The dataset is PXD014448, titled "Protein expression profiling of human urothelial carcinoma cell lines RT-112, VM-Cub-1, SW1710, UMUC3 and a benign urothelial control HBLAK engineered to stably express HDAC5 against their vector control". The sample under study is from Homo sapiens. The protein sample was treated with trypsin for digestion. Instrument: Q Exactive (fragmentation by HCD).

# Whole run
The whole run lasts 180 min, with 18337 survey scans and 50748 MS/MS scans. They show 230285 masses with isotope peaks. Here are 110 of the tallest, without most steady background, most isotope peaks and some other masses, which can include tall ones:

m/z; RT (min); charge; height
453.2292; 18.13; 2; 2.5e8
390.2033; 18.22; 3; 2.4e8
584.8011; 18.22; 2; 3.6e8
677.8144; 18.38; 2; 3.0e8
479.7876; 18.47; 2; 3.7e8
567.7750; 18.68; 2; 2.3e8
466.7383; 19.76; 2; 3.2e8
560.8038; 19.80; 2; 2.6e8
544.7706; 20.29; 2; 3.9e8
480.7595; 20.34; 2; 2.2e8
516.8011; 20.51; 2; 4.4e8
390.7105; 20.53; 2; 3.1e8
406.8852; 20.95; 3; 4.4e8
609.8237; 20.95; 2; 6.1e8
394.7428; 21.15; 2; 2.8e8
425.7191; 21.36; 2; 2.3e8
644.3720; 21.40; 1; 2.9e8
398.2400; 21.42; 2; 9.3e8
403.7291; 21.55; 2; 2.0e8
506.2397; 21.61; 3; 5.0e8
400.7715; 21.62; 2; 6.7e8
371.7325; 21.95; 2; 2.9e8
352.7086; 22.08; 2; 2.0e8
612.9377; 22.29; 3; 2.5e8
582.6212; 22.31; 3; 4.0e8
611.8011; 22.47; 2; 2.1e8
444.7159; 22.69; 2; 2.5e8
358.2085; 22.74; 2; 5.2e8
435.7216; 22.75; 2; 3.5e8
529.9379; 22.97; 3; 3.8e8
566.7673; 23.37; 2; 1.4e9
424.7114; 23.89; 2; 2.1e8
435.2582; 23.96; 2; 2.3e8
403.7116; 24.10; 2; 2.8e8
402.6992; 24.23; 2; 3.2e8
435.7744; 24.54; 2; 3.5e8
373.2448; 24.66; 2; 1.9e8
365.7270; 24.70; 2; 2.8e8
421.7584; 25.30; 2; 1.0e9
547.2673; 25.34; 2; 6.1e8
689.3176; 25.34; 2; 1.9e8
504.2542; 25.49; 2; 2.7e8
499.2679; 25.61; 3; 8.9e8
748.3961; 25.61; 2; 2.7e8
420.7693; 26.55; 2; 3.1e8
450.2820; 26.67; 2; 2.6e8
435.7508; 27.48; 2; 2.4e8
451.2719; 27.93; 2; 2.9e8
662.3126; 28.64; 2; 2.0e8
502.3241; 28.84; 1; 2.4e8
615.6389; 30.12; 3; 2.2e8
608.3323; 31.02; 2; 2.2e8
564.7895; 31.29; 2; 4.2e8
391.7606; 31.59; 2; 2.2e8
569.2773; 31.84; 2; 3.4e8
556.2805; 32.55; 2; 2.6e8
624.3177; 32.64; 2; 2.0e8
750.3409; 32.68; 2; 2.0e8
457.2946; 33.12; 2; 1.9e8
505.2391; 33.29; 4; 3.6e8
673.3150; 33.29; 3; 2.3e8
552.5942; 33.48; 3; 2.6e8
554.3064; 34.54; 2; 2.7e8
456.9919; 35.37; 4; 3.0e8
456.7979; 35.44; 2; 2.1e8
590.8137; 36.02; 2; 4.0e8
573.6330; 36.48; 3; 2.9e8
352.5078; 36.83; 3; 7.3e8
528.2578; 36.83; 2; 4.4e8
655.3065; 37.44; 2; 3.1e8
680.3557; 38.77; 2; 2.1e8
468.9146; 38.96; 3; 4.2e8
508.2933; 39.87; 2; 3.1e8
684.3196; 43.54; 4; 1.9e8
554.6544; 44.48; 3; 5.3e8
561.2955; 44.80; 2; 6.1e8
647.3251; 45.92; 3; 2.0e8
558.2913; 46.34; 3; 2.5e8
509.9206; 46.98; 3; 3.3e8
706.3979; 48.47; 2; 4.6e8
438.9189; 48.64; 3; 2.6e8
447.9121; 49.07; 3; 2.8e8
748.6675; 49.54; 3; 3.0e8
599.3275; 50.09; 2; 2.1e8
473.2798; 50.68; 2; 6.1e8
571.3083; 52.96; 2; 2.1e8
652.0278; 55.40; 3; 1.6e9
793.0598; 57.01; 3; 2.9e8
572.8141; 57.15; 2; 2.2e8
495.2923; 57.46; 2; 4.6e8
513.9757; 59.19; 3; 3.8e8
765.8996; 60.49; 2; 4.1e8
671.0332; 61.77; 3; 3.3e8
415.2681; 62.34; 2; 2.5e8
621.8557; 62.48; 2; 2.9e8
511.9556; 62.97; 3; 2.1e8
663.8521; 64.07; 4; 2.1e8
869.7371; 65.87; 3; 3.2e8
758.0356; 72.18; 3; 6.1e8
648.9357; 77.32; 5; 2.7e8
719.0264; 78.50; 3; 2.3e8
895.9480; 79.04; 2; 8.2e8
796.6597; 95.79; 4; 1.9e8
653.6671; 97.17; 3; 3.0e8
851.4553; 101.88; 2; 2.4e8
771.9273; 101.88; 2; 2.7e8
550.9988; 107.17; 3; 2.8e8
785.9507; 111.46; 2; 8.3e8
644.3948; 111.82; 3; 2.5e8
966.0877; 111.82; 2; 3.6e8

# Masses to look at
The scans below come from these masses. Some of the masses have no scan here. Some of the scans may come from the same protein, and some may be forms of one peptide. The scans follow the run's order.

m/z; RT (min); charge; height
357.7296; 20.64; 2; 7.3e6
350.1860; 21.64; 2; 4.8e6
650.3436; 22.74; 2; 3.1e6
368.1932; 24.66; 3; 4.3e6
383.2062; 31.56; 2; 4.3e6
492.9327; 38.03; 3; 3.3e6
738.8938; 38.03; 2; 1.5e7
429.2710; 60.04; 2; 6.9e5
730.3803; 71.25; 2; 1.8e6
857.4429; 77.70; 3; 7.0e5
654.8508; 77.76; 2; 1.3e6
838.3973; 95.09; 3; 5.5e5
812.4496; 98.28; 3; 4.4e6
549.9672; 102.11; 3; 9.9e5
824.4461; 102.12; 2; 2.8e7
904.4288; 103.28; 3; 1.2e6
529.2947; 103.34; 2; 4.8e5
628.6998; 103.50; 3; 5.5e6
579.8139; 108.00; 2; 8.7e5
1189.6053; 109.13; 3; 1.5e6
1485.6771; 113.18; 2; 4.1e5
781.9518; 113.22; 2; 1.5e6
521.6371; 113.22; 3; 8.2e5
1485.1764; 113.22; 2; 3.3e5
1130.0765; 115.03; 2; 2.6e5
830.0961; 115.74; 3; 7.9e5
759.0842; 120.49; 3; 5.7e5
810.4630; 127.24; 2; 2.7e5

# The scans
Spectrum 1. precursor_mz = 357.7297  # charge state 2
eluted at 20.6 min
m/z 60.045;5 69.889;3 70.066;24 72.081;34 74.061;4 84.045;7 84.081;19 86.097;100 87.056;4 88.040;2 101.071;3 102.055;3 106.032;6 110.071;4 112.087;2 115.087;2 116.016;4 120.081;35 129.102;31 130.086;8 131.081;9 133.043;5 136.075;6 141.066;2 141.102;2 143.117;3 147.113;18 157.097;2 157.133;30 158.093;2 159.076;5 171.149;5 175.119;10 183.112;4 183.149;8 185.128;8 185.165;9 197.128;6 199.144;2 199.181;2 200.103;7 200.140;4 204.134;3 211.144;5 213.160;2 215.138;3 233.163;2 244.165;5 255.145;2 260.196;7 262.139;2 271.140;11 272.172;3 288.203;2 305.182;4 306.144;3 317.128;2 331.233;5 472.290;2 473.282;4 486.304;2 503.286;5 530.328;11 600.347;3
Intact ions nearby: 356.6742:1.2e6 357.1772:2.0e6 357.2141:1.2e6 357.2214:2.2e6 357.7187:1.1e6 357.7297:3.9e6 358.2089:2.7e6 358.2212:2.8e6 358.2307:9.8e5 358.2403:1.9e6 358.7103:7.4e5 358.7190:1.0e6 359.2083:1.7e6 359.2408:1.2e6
Explained peaks: 147.113 is y1 +K; 260.196 is y2 +L; 331.233 is y3 +A; 530.328 is y5 +AQ; 185.128 is b2 +AL; 129.102 is y1-H2O; 130.086 is y1-NH3; 157.133 is a2; 271.140 is int. AQA; 84.045 is immonium Q-NH3; 84.081 is immonium K-NH3; 86.097 is immonium L/I; 101.071 is immonium Q
What it could be: {"ALAQALK": 0.45, "ALAQAIK": 0.45}
Leucine and isoleucine cannot be told apart here.
Source protein: Band 4.1-like protein 3 (EPB41L3, Q9Y2J2) (or a close relative)

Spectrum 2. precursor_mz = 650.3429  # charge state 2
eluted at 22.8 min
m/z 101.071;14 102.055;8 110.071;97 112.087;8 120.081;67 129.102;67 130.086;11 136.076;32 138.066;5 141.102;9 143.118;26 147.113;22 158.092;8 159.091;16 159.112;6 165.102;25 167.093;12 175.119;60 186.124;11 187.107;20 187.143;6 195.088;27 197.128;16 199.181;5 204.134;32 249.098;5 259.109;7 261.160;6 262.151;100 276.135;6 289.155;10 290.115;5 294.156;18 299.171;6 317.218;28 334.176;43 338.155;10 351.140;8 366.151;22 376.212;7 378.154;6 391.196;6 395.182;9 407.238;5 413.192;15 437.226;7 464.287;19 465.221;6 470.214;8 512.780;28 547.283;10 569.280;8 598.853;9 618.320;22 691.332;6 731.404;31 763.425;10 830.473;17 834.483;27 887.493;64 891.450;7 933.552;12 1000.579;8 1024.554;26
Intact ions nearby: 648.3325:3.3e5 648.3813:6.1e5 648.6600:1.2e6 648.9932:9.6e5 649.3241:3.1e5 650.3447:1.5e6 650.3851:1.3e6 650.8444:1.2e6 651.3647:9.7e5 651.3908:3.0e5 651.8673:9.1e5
Explained peaks: 175.119 is y1 +R; 262.151 is y2 +S; 547.283 is y5 +AVD; 618.320 is y6 +A; 731.404 is y7 +I; 830.473 is y8 +V; 887.493 is y9 +G; 1024.554 is y10 +H; 512.780 is y10^2+; 276.135 is b2 +FQ; 413.192 is b3 +H; 470.214 is b4 +G; 569.280 is b5 +V; 158.092 is y1-NH3; 259.109 is b2-NH3; 395.182 is b3-H2O; 167.093 is int. HG-CO; 195.088 is int. HG; 294.156 is int. HGV; 407.238 is int. HGVI; 101.071 is immonium Q; 110.071 is immonium H; 112.087 is immonium R-NH3; 120.081 is immonium F
What it could be: {"FQHGVIAAVDSR": 0.99}
Source protein: Proteasome subunit beta type-8 (PSMB8, P28062)

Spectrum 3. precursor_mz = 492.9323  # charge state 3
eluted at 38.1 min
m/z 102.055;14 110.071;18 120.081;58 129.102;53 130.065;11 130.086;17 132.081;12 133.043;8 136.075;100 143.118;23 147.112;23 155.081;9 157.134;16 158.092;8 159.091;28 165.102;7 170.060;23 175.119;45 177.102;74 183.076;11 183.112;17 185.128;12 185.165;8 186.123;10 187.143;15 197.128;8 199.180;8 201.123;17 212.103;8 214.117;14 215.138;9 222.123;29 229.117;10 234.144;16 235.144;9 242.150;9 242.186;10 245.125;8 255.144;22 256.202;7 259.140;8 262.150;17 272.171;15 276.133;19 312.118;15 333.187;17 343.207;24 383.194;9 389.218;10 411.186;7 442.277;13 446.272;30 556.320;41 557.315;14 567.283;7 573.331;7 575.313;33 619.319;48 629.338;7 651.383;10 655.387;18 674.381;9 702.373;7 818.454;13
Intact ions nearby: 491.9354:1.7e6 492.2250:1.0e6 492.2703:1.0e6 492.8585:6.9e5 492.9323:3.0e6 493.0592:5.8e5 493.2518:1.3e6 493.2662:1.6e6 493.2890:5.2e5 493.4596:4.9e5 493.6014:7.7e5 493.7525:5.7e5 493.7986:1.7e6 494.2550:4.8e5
Explained peaks: 175.119 is y1 +R; 272.171 is y2 +P; 343.207 is y3 +A; 442.277 is y4 +V; 556.320 is y5 +N; 655.387 is y6 +V; 818.454 is y7 +Y; 158.092 is y1-NH3; 255.144 is y2-NH3; 136.075 is immonium Y
What it could be: {"QSTQTLYVNVAPR": 0.99}
Source protein: Vascular cell adhesion protein 1 (VCAM1, P19320)

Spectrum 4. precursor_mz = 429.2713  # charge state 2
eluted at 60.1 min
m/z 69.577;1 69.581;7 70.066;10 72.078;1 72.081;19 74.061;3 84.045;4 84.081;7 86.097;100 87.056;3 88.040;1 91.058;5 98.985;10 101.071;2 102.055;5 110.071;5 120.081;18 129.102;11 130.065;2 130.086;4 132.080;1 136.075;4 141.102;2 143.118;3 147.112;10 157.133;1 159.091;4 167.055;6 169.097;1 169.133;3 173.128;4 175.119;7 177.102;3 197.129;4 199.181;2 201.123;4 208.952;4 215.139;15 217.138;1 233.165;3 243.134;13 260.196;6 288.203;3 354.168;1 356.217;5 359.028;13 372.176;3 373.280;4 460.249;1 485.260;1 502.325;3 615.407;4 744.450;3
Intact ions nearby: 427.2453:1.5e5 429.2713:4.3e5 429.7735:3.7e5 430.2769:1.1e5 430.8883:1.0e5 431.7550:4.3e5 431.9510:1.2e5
Explained peaks: 147.112 is y1 +K; 260.196 is y2 +L; 373.280 is y3 +L; 502.325 is y4 +E; 615.407 is y5 +I; 744.450 is y6 +E; 243.134 is b2 +LE; 356.217 is b3 +I; 485.260 is b4 +E; 129.102 is y1-H2O; 130.086 is y1-NH3; 215.139 is a2; 354.168 is int. EIE-H2O; 372.176 is int. EIE; 84.045 is immonium E-H2O; 84.081 is immonium K-NH3; 86.097 is immonium L/I; 102.055 is immonium E
What it could be: {"LEIELLK": 0.95, "LEELLIK": 0.05}
More than one sequence is compatible with the scan.
Source protein: Vascular cell adhesion protein 1 (VCAM1, P19320) (or a close relative)

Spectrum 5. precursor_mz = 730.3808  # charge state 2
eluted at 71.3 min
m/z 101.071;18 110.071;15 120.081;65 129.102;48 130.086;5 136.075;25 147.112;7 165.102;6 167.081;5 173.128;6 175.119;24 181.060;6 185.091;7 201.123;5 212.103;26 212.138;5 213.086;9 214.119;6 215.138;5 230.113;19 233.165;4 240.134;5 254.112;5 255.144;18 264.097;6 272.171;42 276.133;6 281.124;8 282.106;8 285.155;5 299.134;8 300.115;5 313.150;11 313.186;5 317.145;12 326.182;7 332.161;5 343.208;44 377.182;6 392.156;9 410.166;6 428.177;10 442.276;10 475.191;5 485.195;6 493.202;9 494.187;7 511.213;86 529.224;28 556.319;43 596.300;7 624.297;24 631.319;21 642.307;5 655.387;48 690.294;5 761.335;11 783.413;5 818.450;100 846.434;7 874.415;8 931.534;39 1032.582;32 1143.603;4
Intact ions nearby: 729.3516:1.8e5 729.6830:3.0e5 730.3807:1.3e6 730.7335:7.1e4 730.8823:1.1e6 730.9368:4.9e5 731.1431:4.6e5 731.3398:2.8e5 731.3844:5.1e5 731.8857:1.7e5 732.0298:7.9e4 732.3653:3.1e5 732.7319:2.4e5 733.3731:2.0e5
Relative to scan 3, the neutral mass is about 17.03 Da lighter. The peaks in common include scan 3's y1, y2, y3, y4, y5, y6 and y7.
Explained peaks: 175.119 is y1 +R; 272.171 is y2 +P; 343.208 is y3 +A; 442.276 is y4 +V; 556.319 is y5 +N; 655.387 is y6 +V; 818.450 is y7 +Y; 931.534 is y8 +L; 1032.582 is y9 +T; 300.115 is b3 +[-17.0265]-QST; 428.177 is b4 +Q; 529.224 is b5 +T; 642.307 is b6 +L; 255.144 is y2-NH3; 326.182 is y3-NH3; 1143.603 is y10-NH3; 181.060 is b2-H2O; 282.106 is b3-H2O; 410.166 is b4-H2O; 511.213 is b5-H2O; 624.297 is b6-H2O; 212.103 is int. TQ-H2O; 214.119 is int. VN; 215.138 is int. TL; 230.113 is int. TQ; 285.155 is int. NVA; 299.134 is int. STQ-H2O; 313.186 is int. VNV; 317.145 is int. STQ; 377.182 is int. YVN; 101.071 is immonium Q; 136.075 is immonium Y
What it could be: {"[-17.0265]-QSTQTLYVNVAPR": 0.99}
Source protein: Vascular cell adhesion protein 1 (VCAM1, P19320)

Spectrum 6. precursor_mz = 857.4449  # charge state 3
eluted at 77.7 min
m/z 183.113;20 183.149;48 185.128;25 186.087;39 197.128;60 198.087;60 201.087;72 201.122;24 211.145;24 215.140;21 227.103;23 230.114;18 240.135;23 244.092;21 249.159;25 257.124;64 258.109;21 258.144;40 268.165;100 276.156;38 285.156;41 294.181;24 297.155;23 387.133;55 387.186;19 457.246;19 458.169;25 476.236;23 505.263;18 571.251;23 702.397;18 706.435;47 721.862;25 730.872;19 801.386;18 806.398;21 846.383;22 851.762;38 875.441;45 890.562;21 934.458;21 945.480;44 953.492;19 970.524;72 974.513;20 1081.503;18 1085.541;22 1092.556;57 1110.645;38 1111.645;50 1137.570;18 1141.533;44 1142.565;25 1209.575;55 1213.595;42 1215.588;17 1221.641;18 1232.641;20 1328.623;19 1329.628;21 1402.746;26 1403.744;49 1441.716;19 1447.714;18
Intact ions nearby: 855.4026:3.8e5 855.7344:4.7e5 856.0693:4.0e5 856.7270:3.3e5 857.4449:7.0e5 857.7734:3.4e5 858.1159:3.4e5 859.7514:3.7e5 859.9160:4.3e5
Explained peaks: 970.524 is y18^2+; 185.128 is b2 +AI; 851.762 is p-NH3^3+
What it could be: {"AINC[+57.0215]ATSGVVGLVNC[+57.0215]LRREPGGNR": 0.35}

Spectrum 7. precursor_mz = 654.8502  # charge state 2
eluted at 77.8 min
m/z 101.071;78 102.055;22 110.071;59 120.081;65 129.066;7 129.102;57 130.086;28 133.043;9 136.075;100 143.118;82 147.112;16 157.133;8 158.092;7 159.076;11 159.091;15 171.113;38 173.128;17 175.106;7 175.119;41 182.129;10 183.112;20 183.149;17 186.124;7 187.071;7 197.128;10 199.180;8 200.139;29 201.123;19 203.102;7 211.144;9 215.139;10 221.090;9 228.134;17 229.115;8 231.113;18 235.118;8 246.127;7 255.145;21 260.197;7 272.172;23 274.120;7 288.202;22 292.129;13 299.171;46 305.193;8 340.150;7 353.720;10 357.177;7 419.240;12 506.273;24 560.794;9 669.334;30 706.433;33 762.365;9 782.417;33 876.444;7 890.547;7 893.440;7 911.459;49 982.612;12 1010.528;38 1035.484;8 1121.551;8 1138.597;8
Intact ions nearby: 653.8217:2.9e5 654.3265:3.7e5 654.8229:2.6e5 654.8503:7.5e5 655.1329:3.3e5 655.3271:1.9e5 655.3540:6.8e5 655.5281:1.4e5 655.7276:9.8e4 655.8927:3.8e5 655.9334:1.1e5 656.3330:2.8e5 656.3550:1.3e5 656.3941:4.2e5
Explained peaks: 175.119 is y1 +R; 272.172 is y2 +P; 419.240 is y3 +F; 506.273 is y4 +S; 669.334 is y5 +Y; 782.417 is y6 +L; 911.459 is y7 +E; 1010.528 is y8 +V; 1138.597 is y9 +Q; 171.113 is b2 +GI; 299.171 is b3 +Q; 158.092 is y1-NH3; 255.145 is y2-NH3; 1121.551 is y9-NH3; 560.794 is y9-H2O^2+; 143.118 is a2; 200.139 is int. QV-CO; 228.134 is int. QV; 357.177 is int. QVE; 101.071 is immonium Q; 102.055 is immonium E; 120.081 is immonium F; 136.075 is immonium Y
What it could be: {"GIQVELYSFPR": 0.99}
Source protein: Vascular cell adhesion protein 1 (VCAM1, P19320)

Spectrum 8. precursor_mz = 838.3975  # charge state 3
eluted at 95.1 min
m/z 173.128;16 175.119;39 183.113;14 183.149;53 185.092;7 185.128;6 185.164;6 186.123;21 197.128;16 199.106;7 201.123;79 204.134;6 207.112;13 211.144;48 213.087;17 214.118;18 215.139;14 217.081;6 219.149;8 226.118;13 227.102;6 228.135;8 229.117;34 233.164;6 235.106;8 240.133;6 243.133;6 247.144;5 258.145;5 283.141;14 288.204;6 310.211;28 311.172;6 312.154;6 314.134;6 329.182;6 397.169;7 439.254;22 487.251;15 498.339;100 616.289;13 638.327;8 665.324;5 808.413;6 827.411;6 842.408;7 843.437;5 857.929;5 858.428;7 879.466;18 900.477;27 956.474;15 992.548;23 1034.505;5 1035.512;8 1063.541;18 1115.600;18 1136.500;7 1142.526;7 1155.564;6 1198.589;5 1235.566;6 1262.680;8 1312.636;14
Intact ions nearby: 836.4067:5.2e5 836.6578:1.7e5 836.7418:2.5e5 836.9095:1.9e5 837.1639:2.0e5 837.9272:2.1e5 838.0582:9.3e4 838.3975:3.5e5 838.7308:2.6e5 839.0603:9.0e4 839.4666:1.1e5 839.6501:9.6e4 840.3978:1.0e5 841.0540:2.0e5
Explained peaks: 175.119 is y1 +R; 288.204 is y2 +I; 498.339 is y4 +PL; 900.477 is y8; 1063.541 is y9 +Y; 827.411 is y14^2+; 1034.505 is y18^2+; 1142.526 is y20^2+ +DT; 229.117 is b2 +DL; 201.123 is a2; 314.134 is int. TDP; 439.254 is int. DPLI
What it could be: {"DLDTGEEVTRDFAYGETDPLIR selected as M+1": 0.90}
Source protein: Tubulin--tyrosine ligase-like protein 12 (TTLL12, Q14166)

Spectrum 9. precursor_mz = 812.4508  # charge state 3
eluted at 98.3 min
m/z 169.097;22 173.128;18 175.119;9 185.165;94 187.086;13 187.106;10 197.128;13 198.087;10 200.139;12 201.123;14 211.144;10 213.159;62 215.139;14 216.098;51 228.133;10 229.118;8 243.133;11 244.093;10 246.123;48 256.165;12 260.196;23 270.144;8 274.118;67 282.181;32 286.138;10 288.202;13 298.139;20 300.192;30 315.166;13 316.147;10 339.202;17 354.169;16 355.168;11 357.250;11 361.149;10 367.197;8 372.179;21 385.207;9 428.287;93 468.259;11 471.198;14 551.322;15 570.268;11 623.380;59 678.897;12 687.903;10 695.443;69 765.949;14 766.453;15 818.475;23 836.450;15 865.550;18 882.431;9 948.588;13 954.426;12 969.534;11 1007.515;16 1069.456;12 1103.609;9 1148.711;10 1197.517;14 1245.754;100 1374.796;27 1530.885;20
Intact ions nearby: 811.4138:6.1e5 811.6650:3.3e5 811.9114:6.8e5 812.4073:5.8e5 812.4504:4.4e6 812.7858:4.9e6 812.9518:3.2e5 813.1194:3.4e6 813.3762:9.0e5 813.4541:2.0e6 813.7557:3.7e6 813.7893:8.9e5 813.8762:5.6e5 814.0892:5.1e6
Explained peaks: none made
What it could be: not identified

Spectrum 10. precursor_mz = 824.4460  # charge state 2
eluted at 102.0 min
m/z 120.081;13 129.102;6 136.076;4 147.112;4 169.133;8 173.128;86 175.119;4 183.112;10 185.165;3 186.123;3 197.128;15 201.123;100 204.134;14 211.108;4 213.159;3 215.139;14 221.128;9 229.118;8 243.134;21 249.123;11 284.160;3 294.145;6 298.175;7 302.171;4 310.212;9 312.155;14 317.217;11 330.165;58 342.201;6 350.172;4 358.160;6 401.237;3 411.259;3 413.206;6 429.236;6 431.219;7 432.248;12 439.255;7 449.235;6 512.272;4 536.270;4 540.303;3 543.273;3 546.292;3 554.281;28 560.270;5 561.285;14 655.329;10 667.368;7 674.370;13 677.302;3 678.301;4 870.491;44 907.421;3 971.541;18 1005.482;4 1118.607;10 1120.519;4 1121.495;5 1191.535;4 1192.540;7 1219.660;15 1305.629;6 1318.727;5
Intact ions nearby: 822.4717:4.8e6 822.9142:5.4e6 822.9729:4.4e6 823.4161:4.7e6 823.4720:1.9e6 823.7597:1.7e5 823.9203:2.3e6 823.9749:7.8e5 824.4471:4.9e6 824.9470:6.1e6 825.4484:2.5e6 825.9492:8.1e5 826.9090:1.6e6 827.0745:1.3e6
Explained peaks: 147.112 is y1 +K; 204.134 is y2 +G; 317.217 is y3 +I; 432.248 is y4 +D; 561.285 is y5 +E; 674.370 is y6 +I; 870.491 is y8 +PV; 971.541 is y9 +T; 1118.607 is y10 +F; 1219.660 is y11 +T; 1318.727 is y12 +V; 201.123 is b2 +SL; 330.165 is b3 +E; 429.236 is b4 +V; 129.102 is y1-H2O; 186.123 is y2-H2O; 543.273 is y5-H2O; 183.112 is b2-H2O; 312.155 is b3-H2O; 512.272 is b5-H2O; 173.128 is a2; 302.171 is a3; 401.237 is a4; 169.133 is int. PV-CO; 185.165 is int. VI-CO; 197.128 is int. PV; 211.108 is int. EV-H2O; 213.159 is int. VI; 215.139 is int. LE-CO; 221.128 is int. TF-CO; 229.118 is int. EV; 243.134 is int. LE; 249.123 is int. TF; 298.175 is int. TPV; 310.212 is int. PVI; 342.201 is int. LEV; 350.172 is int. TFT; 358.160 is int. IED; 411.259 is int. TPVI; 439.255 is int. PVIE; 449.235 is int. VTFT; 554.281 is int. PVIED; 667.368 is int. PVIEDI; 120.081 is immonium F
What it could be: {"SLEVTFTPVIEDIGK": 0.99}
Source protein: Vascular cell adhesion protein 1 (VCAM1, P19320)

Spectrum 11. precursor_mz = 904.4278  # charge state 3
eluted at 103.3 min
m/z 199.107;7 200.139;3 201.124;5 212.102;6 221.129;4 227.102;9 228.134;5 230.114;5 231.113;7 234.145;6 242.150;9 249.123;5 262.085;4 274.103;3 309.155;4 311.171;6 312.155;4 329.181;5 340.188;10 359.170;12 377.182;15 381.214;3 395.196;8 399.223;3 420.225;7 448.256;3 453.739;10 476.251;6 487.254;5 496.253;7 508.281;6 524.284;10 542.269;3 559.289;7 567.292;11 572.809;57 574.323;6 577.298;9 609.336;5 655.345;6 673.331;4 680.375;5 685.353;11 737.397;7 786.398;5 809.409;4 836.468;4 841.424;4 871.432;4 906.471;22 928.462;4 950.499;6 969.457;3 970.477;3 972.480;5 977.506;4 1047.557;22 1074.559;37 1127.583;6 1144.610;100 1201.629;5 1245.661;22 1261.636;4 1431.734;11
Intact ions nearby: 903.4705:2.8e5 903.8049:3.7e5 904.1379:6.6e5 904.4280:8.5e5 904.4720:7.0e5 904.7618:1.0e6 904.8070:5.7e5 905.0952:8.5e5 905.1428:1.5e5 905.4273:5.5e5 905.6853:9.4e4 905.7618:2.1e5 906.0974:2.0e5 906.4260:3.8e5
Explained peaks: 234.145 is y2 +SK; 420.225 is y3 +W; 567.292 is y4 +F; 680.375 is y5 +I; 906.471 is y7 +PE; 453.739 is y7^2+; 977.506 is y8 +A; 1074.559 is y9 +P; 242.150 is b2 +LQ
What it could be: {"LQEGGSVTMTC[+57.0215]SSEGLPAPEIFWSK": 0.90}
Source protein: Vascular cell adhesion protein 1 (VCAM1, P19320)

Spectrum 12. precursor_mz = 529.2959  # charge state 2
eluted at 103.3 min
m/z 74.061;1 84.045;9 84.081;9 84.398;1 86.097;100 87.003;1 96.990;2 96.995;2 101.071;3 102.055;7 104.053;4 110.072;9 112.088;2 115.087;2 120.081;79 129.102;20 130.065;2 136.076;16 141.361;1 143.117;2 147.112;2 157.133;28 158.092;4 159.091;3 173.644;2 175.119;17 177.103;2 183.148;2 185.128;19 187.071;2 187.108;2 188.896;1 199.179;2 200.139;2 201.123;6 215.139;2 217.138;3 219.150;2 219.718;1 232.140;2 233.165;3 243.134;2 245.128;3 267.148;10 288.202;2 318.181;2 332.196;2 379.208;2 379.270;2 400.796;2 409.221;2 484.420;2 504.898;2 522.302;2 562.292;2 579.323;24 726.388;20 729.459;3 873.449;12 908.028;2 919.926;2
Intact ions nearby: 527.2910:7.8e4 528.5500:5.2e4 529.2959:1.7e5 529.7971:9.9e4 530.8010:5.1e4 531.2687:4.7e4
Explained peaks: 175.119 is y1 +R; 409.221 is y3 +FS; 522.302 is y4 +L; 579.323 is y5 +G; 726.388 is y6 +F; 873.449 is y7 +F; 185.128 is b2 +AL; 332.196 is b3 +F; 158.092 is y1-NH3; 245.128 is y2-NH3; 562.292 is y5-NH3; 157.133 is a2; 318.181 is int. FGL; 86.097 is immonium L/I; 112.088 is immonium R-NH3; 120.081 is immonium F
What it could be: {"ALFFGLFSR": 0.99}
Source protein: 3-keto-steroid reductase/17-beta-hydroxysteroid dehydrogenase 7 (HSD17B7, P56937)

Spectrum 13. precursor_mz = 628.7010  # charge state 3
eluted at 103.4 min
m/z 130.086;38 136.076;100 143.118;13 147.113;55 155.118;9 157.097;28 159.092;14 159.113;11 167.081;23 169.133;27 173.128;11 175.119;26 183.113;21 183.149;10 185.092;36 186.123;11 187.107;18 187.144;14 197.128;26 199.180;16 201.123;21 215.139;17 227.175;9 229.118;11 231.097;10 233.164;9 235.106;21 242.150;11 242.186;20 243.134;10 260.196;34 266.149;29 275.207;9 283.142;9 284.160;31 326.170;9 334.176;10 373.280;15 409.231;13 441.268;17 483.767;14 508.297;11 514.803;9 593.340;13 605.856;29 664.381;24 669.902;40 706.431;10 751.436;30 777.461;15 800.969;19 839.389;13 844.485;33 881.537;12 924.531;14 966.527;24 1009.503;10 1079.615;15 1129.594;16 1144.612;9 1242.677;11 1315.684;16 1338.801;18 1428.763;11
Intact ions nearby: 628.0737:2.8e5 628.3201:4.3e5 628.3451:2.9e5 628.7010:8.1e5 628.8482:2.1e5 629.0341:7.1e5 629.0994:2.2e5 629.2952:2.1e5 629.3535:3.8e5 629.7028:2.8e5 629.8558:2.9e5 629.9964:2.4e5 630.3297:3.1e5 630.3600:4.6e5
Against scan 4, this peptide measures about 1026.55 Da heavier. Shared peaks include that scan's y1, y2 and y3.
Explained peaks: 147.113 is y1 +K; 260.196 is y2 +L; 373.280 is y3 +L; 187.144 is y3^2+; 1338.801 is y11; 669.902 is y11^2+; 751.436 is y12^2+ +Y; 800.969 is y13^2+ +V; 844.485 is y14^2+ +S; 197.128 is b2 +VP; 284.160 is b3 +S; 130.086 is y1-NH3; 242.186 is y2-H2O; 266.149 is b3-H2O; 169.133 is a2; 157.097 is int. PS-CO; 159.113 is int. SV-CO; 167.081 is int. PS-H2O; 185.092 is int. PS; 187.107 is int. SV; 199.180 is int. LL-CO; 201.123 is int. LD-CO; 215.139 is int. LE-CO; 227.175 is int. LL; 229.118 is int. LD; 243.134 is int. LE; 326.170 is int. PLD; 136.076 is immonium Y
What it could be: {"VPSVYPLDRLEIELLK": 0.90}
Source protein: Vascular cell adhesion protein 1 (VCAM1, P19320)
Further peaks fit a co-eluting peptide: LGYFLALTGFR [z=2] - 175.119 is y1; 334.176 is b3; 593.340 is y5; 664.381 is y6; 777.461 is y7; 924.531 is y8; 1144.612 is y10

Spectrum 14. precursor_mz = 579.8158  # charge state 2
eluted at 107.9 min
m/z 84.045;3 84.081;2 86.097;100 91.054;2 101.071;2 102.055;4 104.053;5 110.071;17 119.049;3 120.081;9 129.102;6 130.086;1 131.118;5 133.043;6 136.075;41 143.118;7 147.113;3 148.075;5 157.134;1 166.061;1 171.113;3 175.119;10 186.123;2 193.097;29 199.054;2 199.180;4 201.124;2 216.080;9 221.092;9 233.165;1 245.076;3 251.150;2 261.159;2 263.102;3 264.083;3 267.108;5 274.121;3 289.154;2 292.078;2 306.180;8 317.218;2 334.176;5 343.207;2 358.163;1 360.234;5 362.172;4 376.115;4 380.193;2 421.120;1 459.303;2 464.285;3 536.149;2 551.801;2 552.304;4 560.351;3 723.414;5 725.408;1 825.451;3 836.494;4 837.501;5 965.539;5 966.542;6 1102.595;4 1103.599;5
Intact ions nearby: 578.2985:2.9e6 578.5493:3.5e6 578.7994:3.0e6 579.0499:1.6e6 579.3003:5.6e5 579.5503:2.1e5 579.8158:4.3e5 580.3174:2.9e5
Explained peaks: 147.113 is y1 +K; 317.218 is y3 +AV; 464.285 is y4 +F; 825.451 is y7 +DFV; 221.092 is b1 +[+57.0215]-Y; 334.176 is b2 +L; 129.102 is y1-H2O; 130.086 is y1-NH3; 193.097 is a1; 306.180 is a2; 143.118 is int. AV-CO; 171.113 is int. AV; 263.102 is int. DF; 362.172 is int. DFV; 84.081 is immonium K-NH3; 86.097 is immonium L/I; 120.081 is immonium F; 136.075 is immonium Y
What it could be: {"[+57.0215]-YLDFVFAVK": 0.45}
Source protein: Lysosome-associated membrane glycoprotein 2 (LAMP2, P13473), if the peptide is right

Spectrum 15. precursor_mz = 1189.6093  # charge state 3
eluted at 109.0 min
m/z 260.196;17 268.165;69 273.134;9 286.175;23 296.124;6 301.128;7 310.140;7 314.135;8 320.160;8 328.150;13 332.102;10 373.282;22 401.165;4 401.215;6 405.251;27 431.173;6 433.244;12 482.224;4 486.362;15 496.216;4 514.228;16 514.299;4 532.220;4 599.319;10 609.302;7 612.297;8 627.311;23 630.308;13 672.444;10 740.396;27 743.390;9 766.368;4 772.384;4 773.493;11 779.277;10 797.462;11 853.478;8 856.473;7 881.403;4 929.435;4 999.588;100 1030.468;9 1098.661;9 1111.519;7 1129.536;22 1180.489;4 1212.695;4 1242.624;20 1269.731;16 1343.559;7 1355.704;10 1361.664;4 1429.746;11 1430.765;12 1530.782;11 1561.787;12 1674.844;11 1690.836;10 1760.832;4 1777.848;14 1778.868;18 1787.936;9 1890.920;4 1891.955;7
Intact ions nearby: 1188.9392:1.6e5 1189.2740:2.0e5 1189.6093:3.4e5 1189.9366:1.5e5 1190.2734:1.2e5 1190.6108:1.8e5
Explained peaks: 260.196 is y2 +LK; 373.282 is y3 +I; 486.362 is y4 +I; 672.444 is y5 +W; 773.493 is y6 +T; 999.588 is y8 +PE; 1098.661 is y9 +V; 1212.695 is y10 +N; 1269.731 is y11 +G; 1429.746 is y12 +C[+57.0215]; 1530.782 is y13 +T; 1690.836 is y14 +C[+57.0215]; 1777.848 is y15 +S; 1890.920 is y16 +I; 286.175 is b3 +LTA; 433.244 is b4 +F; 1361.664 is b13; 1561.787 is b15 +TV; 1674.844 is b16 +I; 1787.936 is b17 +I; 1760.832 is y15-NH3; 268.165 is b3-H2O; 599.319 is b6-H2O; 772.384 is b15-H2O^2+; 405.251 is a4; 296.124 is int. PSE-H2O; 310.140 is int. PET-H2O; 314.135 is int. PSE; 320.160 is int. TAF; 328.150 is int. PET; 332.102 is int. C[+57.0215]GN; 401.165 is int. PSES; 401.215 is int. TWI; 431.173 is int. C[+57.0215]GNV; 514.228 is int. PETW; 514.299 is int. TWII; 627.311 is int. PETWI; 740.396 is int. PETWII
What it could be: {"LTAFPSESVKEGDTVIISC[+57.0215]TC[+57.0215]GNVPETWIILK selected as M+2": 0.99}
Source protein: Vascular cell adhesion protein 1 (VCAM1, P19320)

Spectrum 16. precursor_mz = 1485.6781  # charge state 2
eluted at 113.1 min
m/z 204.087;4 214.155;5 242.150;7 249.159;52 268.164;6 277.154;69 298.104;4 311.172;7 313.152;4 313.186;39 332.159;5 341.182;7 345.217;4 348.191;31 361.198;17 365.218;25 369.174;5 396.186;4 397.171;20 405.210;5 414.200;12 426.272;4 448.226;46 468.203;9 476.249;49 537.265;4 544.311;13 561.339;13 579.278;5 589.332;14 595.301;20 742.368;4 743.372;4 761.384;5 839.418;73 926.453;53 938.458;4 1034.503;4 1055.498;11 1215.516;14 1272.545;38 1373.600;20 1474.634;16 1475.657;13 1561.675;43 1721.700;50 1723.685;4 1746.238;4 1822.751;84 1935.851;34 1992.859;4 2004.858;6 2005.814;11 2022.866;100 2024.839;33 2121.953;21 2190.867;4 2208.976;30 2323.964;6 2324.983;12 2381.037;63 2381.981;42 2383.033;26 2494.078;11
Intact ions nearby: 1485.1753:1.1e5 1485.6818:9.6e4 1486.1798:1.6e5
Explained peaks: 361.198 is y2 +WR; 448.226 is y3 +S; 595.301 is y4 +F; 742.368 is y5 +F; 839.418 is y6 +P; 926.453 is y7 +S; 1055.498 is y8 +E; 1215.516 is y9 +C[+57.0215]; 1272.545 is y10 +G; 1373.600 is y11 +T; 1474.634 is y12 +T; 1561.675 is y13 +S; 1721.700 is y14 +C[+57.0215]; 1822.751 is y15 +T; 1935.851 is y16 +L; 2022.866 is y17 +S; 2121.953 is y18 +V; 2208.976 is y19 +S; 2323.964 is y20 +D; 2381.037 is y21 +G; 2494.078 is y22 +I; 277.154 is b2 +YL; 348.191 is b3 +A; 476.249 is b4 +Q; 589.332 is b5 +I; 761.384 is b7 +GD; 1034.503 is b10 +SVS; 2004.858 is y17-H2O; 2005.814 is y17-NH3; 743.372 is b7-H2O; 249.159 is a2; 561.339 is a5; 214.155 is int. QI-CO; 242.150 is int. QI; 313.186 is int. LAQ; 332.159 is int. SPF; 414.200 is int. QIGD; 426.272 is int. LAQI; 2324.983 is y20 isotope
What it could be: {"YLAQIGDSVSLTC[+57.0215]STTGC[+57.0215]ESPFFSWR selected as M+1": 0.99}
Source protein: Vascular cell adhesion protein 1 (VCAM1, P19320)

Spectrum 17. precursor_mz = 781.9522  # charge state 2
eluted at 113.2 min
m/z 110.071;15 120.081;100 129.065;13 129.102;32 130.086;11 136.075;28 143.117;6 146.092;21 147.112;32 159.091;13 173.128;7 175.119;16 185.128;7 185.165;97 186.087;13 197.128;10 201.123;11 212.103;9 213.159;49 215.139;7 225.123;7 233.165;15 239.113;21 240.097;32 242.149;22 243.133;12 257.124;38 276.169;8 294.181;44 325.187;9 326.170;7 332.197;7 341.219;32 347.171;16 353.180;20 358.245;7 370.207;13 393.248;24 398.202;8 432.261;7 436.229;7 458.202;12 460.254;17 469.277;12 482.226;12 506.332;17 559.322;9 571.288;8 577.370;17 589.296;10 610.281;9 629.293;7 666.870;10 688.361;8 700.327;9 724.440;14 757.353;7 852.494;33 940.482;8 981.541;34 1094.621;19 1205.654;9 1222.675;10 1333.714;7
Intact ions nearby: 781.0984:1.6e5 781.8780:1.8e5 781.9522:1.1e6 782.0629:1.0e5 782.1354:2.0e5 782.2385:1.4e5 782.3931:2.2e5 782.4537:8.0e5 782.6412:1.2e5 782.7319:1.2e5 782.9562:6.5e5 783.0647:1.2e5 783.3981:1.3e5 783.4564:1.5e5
Explained peaks: 147.112 is y1 +K; 294.181 is y2 +F; 393.248 is y3 +V; 506.332 is y4 +L; 577.370 is y5 +A; 724.440 is y6 +F; 852.494 is y8 +GA; 981.541 is y9 +E; 1094.621 is y10 +L; 1222.675 is y11 +Q; 213.159 is b2 +VI; 341.219 is b3 +Q; 469.277 is b4 +Q; 129.102 is y1-H2O; 130.086 is y1-NH3; 276.169 is y2-H2O; 1205.654 is y11-NH3; 1333.714 is y12-NH3; 666.870 is y12-H2O^2+; 185.165 is a2; 129.065 is int. GA; 185.128 is int. AL; 215.139 is int. LE-CO; 225.123 is int. LE-H2O; 242.149 is int. IQ; 243.133 is int. LE; 257.124 is int. QQ; 332.197 is int. FAL; 347.171 is int. GAFA; 370.207 is int. IQQ; 120.081 is immonium F
What it could be: {"VIQQLEGAFALVFK": 0.99}
Source protein: Glutamine--fructose-6-phosphate aminotransferase [isomerizing] 1 (GFPT1, Q06210) (or a close relative)

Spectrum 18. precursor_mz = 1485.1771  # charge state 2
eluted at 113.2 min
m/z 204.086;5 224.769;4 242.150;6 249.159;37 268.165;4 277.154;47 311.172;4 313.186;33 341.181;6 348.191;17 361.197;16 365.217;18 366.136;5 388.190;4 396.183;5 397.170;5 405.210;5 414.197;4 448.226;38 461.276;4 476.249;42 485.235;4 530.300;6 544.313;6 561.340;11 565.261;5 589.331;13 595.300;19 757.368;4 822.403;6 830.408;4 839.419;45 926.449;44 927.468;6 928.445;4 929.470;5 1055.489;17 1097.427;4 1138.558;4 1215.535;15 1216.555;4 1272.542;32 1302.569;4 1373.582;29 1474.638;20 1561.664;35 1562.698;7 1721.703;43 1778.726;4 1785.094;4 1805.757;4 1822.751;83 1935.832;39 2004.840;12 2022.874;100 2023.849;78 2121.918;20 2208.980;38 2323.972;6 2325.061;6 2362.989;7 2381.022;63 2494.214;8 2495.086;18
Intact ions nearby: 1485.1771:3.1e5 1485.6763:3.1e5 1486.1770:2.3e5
Explained peaks: 361.197 is y2 +WR; 448.226 is y3 +S; 595.300 is y4 +F; 839.419 is y6 +PF; 926.449 is y7 +S; 1055.489 is y8 +E; 1215.535 is y9 +C[+57.0215]; 1272.542 is y10 +G; 1373.582 is y11 +T; 1474.638 is y12 +T; 1561.664 is y13 +S; 1721.703 is y14 +C[+57.0215]; 1822.751 is y15 +T; 1935.832 is y16 +L; 2022.874 is y17 +S; 2121.918 is y18 +V; 2208.980 is y19 +S; 2323.972 is y20 +D; 2381.022 is y21 +G; 277.154 is b2 +YL; 348.191 is b3 +A; 476.249 is b4 +Q; 589.331 is b5 +I; 822.403 is y6-NH3; 2004.840 is y17-H2O; 2362.989 is y21-H2O; 1302.569 is y23-H2O^2+; 830.408 is b8-H2O; 929.470 is b9-H2O; 249.159 is a2; 561.340 is a5; 242.150 is int. QI; 313.186 is int. LAQ; 414.197 is int. QIGD
What it could be: {"YLAQIGDSVSLTC[+57.0215]STTGC[+57.0215]ESPFFSWR": 0.99}
Source protein: Vascular cell adhesion protein 1 (VCAM1, P19320)

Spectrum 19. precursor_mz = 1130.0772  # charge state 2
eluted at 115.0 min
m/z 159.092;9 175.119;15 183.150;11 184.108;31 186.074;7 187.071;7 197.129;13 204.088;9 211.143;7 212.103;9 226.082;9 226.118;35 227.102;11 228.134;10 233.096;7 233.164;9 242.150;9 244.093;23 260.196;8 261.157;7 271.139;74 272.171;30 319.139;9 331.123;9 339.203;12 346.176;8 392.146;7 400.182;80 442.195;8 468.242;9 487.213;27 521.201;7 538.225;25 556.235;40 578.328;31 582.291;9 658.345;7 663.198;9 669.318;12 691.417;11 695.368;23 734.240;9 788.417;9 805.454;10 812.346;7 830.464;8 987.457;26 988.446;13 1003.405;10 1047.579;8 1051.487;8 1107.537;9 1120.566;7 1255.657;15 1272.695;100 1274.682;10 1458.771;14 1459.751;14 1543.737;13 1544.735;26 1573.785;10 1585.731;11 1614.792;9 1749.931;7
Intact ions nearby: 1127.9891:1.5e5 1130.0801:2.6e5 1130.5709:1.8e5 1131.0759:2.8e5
Explained peaks: 260.196 is y2 +IK; 578.328 is y5 +GNF; 691.417 is y6 +I; 805.454 is y7 +N; 1047.579 is y9 +LE; 1272.695 is y11 +PQ; 1458.771 is y12 +W; 271.139 is b2 +[+57.0215]-VN; 400.182 is b3 +E; 487.213 is b4 +S; 987.457 is b8; 1255.657 is y11-NH3; 556.235 is b5-H2O; 669.318 is b6-H2O; 226.082 is int. NE-H2O; 226.118 is int. PQ; 228.134 is int. LN; 233.164 is int. FI-CO; 242.150 is int. QL; 244.093 is int. NE; 261.157 is int. FI; 319.139 is int. GNF; 331.123 is int. NES; 339.203 is int. PQL; 468.242 is int. PQLE; 582.291 is int. PQLEN; 695.368 is int. PQLENI; 159.092 is immonium W
What it could be: {"[+57.0215]-VNESSLNWPQLENIGNFIK": 0.75}
Source protein: Calponin-3 (CNN3, Q15417), if the peptide is right

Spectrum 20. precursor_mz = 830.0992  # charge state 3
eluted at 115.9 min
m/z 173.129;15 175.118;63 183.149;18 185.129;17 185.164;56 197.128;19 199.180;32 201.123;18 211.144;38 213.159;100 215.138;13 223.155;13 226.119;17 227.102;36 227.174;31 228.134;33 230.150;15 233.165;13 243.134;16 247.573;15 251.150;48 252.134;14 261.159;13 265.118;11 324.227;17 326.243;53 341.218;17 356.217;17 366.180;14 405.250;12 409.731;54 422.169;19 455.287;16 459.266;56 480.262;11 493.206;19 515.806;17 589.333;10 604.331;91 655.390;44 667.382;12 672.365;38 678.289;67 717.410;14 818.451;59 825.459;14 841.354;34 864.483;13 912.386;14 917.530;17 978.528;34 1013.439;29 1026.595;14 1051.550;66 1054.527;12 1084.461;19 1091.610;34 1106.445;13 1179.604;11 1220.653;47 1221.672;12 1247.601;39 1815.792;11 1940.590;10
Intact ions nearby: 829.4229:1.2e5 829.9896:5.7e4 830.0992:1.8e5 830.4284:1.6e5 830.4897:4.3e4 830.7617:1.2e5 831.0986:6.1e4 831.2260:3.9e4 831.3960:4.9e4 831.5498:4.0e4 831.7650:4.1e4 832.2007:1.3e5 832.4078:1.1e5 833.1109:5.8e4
Explained peaks: 422.169 is y3 +C[+57.0215]DK; 493.206 is y4 +A; 678.289 is y6 +GQ; 841.354 is y7 +Y; 912.386 is y8 +A; 1013.439 is y9 +T; 1084.461 is y10 +A; 251.150 is b2 +HL; 655.390 is b6; 818.451 is b7 +Y; 409.731 is b7^2+; 917.530 is b8 +V; 459.266 is b8^2+; 515.806 is b9^2+ +L; 589.333 is b10^2+ +F; 223.155 is a2; 405.250 is int. LPPP; 667.382 is int. PPPLYV
What it could be: {"HLPPPLYVLFVQATAYGQAC[+57.0215]DK": 0.99}
Source protein: THO complex subunit 5 (THOC5, Q13769)

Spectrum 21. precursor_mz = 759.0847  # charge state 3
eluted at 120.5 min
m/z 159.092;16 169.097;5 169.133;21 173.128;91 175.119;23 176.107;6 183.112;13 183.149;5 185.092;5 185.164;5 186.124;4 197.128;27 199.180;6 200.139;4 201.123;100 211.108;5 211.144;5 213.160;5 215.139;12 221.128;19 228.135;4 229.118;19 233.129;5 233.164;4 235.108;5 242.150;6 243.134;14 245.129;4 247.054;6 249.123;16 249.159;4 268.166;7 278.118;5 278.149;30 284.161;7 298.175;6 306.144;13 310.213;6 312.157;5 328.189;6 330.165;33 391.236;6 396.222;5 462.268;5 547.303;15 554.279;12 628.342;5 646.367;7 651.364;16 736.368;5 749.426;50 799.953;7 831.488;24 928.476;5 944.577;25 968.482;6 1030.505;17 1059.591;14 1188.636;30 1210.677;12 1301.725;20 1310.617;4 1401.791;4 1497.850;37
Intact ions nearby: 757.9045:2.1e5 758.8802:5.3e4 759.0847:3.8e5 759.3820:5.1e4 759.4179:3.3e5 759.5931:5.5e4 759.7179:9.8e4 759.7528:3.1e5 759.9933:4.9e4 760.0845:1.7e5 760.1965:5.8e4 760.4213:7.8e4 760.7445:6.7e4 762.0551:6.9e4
Compared with scan 10, this peptide measures about 627.35 Da heavier. Shared peaks include scan 10's b2 and b3. Moved by the same mass: that scan's y2 to 831.488 (y7 here), y3 to 944.577 (y8 here), y4 to 1059.591 (y9 here), y5 to 1188.636 (y10 here), y6 to 1301.725 (y11 here).
Explained peaks: 175.119 is y1 +R; 547.303 is y4 +LVC[+57.0215]; 646.367 is y5 +V; 831.488 is y7 +GK; 944.577 is y8 +I; 1059.591 is y9 +D; 1188.636 is y10 +E; 1301.725 is y11 +I; 651.364 is y11^2+; 1497.850 is y13 +PV; 749.426 is y13^2+; 799.953 is y14^2+ +T; 201.123 is b2 +SL; 330.165 is b3 +E; 183.112 is b2-H2O; 312.157 is b3-H2O; 173.128 is a2; 169.133 is int. PV-CO; 185.164 is int. VI-CO; 186.124 is int. GK; 197.128 is int. PV; 211.108 is int. EV-H2O; 213.160 is int. VI; 215.139 is int. LE-CO; 221.128 is int. TF-CO; 229.118 is int. EV; 243.134 is int. LE; 249.123 is int. TF; 298.175 is int. TPV; 310.213 is int. PVI; 554.279 is int. PVIED
What it could be: {"SLEVTFTPVIEDIGKVLVC[+57.0215]R": 0.99}
Source protein: Vascular cell adhesion protein 1 (VCAM1, P19320)

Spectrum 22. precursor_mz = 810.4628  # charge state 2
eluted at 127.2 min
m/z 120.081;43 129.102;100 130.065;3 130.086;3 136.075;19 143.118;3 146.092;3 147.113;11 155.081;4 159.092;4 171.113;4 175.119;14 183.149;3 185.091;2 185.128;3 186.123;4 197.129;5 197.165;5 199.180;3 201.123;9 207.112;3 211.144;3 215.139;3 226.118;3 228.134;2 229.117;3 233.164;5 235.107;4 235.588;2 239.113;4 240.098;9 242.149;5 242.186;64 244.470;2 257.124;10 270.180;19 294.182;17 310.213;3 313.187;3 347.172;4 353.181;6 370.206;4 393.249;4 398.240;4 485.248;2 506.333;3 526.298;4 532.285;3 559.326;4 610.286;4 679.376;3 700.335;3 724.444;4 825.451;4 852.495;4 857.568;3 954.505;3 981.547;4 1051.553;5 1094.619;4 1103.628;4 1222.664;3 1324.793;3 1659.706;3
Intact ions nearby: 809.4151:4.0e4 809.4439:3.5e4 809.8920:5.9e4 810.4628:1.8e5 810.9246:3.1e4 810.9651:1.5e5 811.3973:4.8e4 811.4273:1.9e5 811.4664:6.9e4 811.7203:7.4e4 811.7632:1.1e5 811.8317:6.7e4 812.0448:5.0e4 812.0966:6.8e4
Compared with scan 17, the neutral mass is about 57.02 Da heavier. The peaks in common include scan 17's y2, y3, y4, y6, y8, y9, y10 and y11. Moved by the same mass: scan 17's b2 to 270.180, b3 to 398.240, b4 to 526.298.
Explained peaks: 147.113 is y1 +K; 294.182 is y2 +F; 393.249 is y3 +V; 506.333 is y4 +L; 724.444 is y6 +FA; 852.495 is y8 +GA; 981.547 is y9 +E; 1094.619 is y10 +L; 1222.664 is y11 +Q; 270.180 is b2 +[+57.0215]-VI; 398.240 is b3 +Q; 526.298 is b4 +Q; 825.451 is b7 +LEG; 130.086 is y1-NH3; 129.102 is a1; 242.186 is a2; 185.128 is int. AL; 242.149 is int. IQ; 257.124 is int. QQ; 347.172 is int. GAFA; 370.206 is int. IQQ; 120.081 is immonium F
What it could be: {"[+57.0215]-VIQQLEGAFALVFK": 0.75}
Source protein: Glutamine--fructose-6-phosphate aminotransferase [isomerizing] 1 (GFPT1, Q06210) (or a close relative), if the peptide is right

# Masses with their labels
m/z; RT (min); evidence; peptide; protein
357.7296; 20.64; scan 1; ALAQALK (I or L uncertain); EPB41L3 (or a close relative)
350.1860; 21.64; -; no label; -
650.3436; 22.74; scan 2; FQHGVIAAVDSR; PSMB8
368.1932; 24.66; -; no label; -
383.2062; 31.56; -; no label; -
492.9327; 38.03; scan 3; QSTQTLYVNVAPR; VCAM1
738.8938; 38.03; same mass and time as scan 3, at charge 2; QSTQTLYVNVAPR; VCAM1
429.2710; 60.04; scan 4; LEIELLK; VCAM1 (or a close relative)
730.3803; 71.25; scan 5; [-17.0265]-QSTQTLYVNVAPR; VCAM1
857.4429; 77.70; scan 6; AINC[+57.0215]ATSGVVGLVNC[+57.0215]LRREPGGNR (only a guess); -
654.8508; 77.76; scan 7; GIQVELYSFPR; VCAM1
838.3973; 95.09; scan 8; DLDTGEEVTRDFAYGETDPLIR selected as M+1; TTLL12
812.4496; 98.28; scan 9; no label; -
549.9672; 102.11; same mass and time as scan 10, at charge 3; SLEVTFTPVIEDIGK; VCAM1
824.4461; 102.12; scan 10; SLEVTFTPVIEDIGK; VCAM1
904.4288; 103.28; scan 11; LQEGGSVTMTC[+57.0215]SSEGLPAPEIFWSK; VCAM1
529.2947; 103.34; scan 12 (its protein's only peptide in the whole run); ALFFGLFSR; HSD17B7 (rests on one peptide)
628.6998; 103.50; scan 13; VPSVYPLDRLEIELLK; VCAM1
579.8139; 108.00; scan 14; [+57.0215]-YLDFVFAVK (only a guess); LAMP2, if the peptide is right
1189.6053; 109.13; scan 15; LTAFPSESVKEGDTVIISC[+57.0215]TC[+57.0215]GNVPETWIILK selected as M+2; VCAM1
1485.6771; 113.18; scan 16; YLAQIGDSVSLTC[+57.0215]STTGC[+57.0215]ESPFFSWR selected as M+1; VCAM1
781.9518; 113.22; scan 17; VIQQLEGAFALVFK; GFPT1 (or a close relative)
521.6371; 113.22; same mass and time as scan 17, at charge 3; VIQQLEGAFALVFK; GFPT1 (or a close relative)
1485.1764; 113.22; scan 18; YLAQIGDSVSLTC[+57.0215]STTGC[+57.0215]ESPFFSWR; VCAM1
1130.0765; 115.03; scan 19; [+57.0215]-VNESSLNWPQLENIGNFIK (uncertain); CNN3, if the peptide is right
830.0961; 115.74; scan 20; HLPPPLYVLFVQATAYGQAC[+57.0215]DK; THOC5
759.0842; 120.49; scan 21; SLEVTFTPVIEDIGKVLVC[+57.0215]R; VCAM1
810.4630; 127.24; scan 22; [+57.0215]-VIQQLEGAFALVFK (uncertain); GFPT1 (or a close relative), if the peptide is right

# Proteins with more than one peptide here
- Scans 3, 4, 5, 7, 10, 11, 13, 15, 16, 18 and 21: 9 peptides of Vascular cell adhesion protein 1 (VCAM1, P19320). These scans cover residues 35-60, 177-196, 236-260, 395-405, 427-442, 500-512 and 605-636 of its 739 residues. 1 of the peptides could also come from a close relative.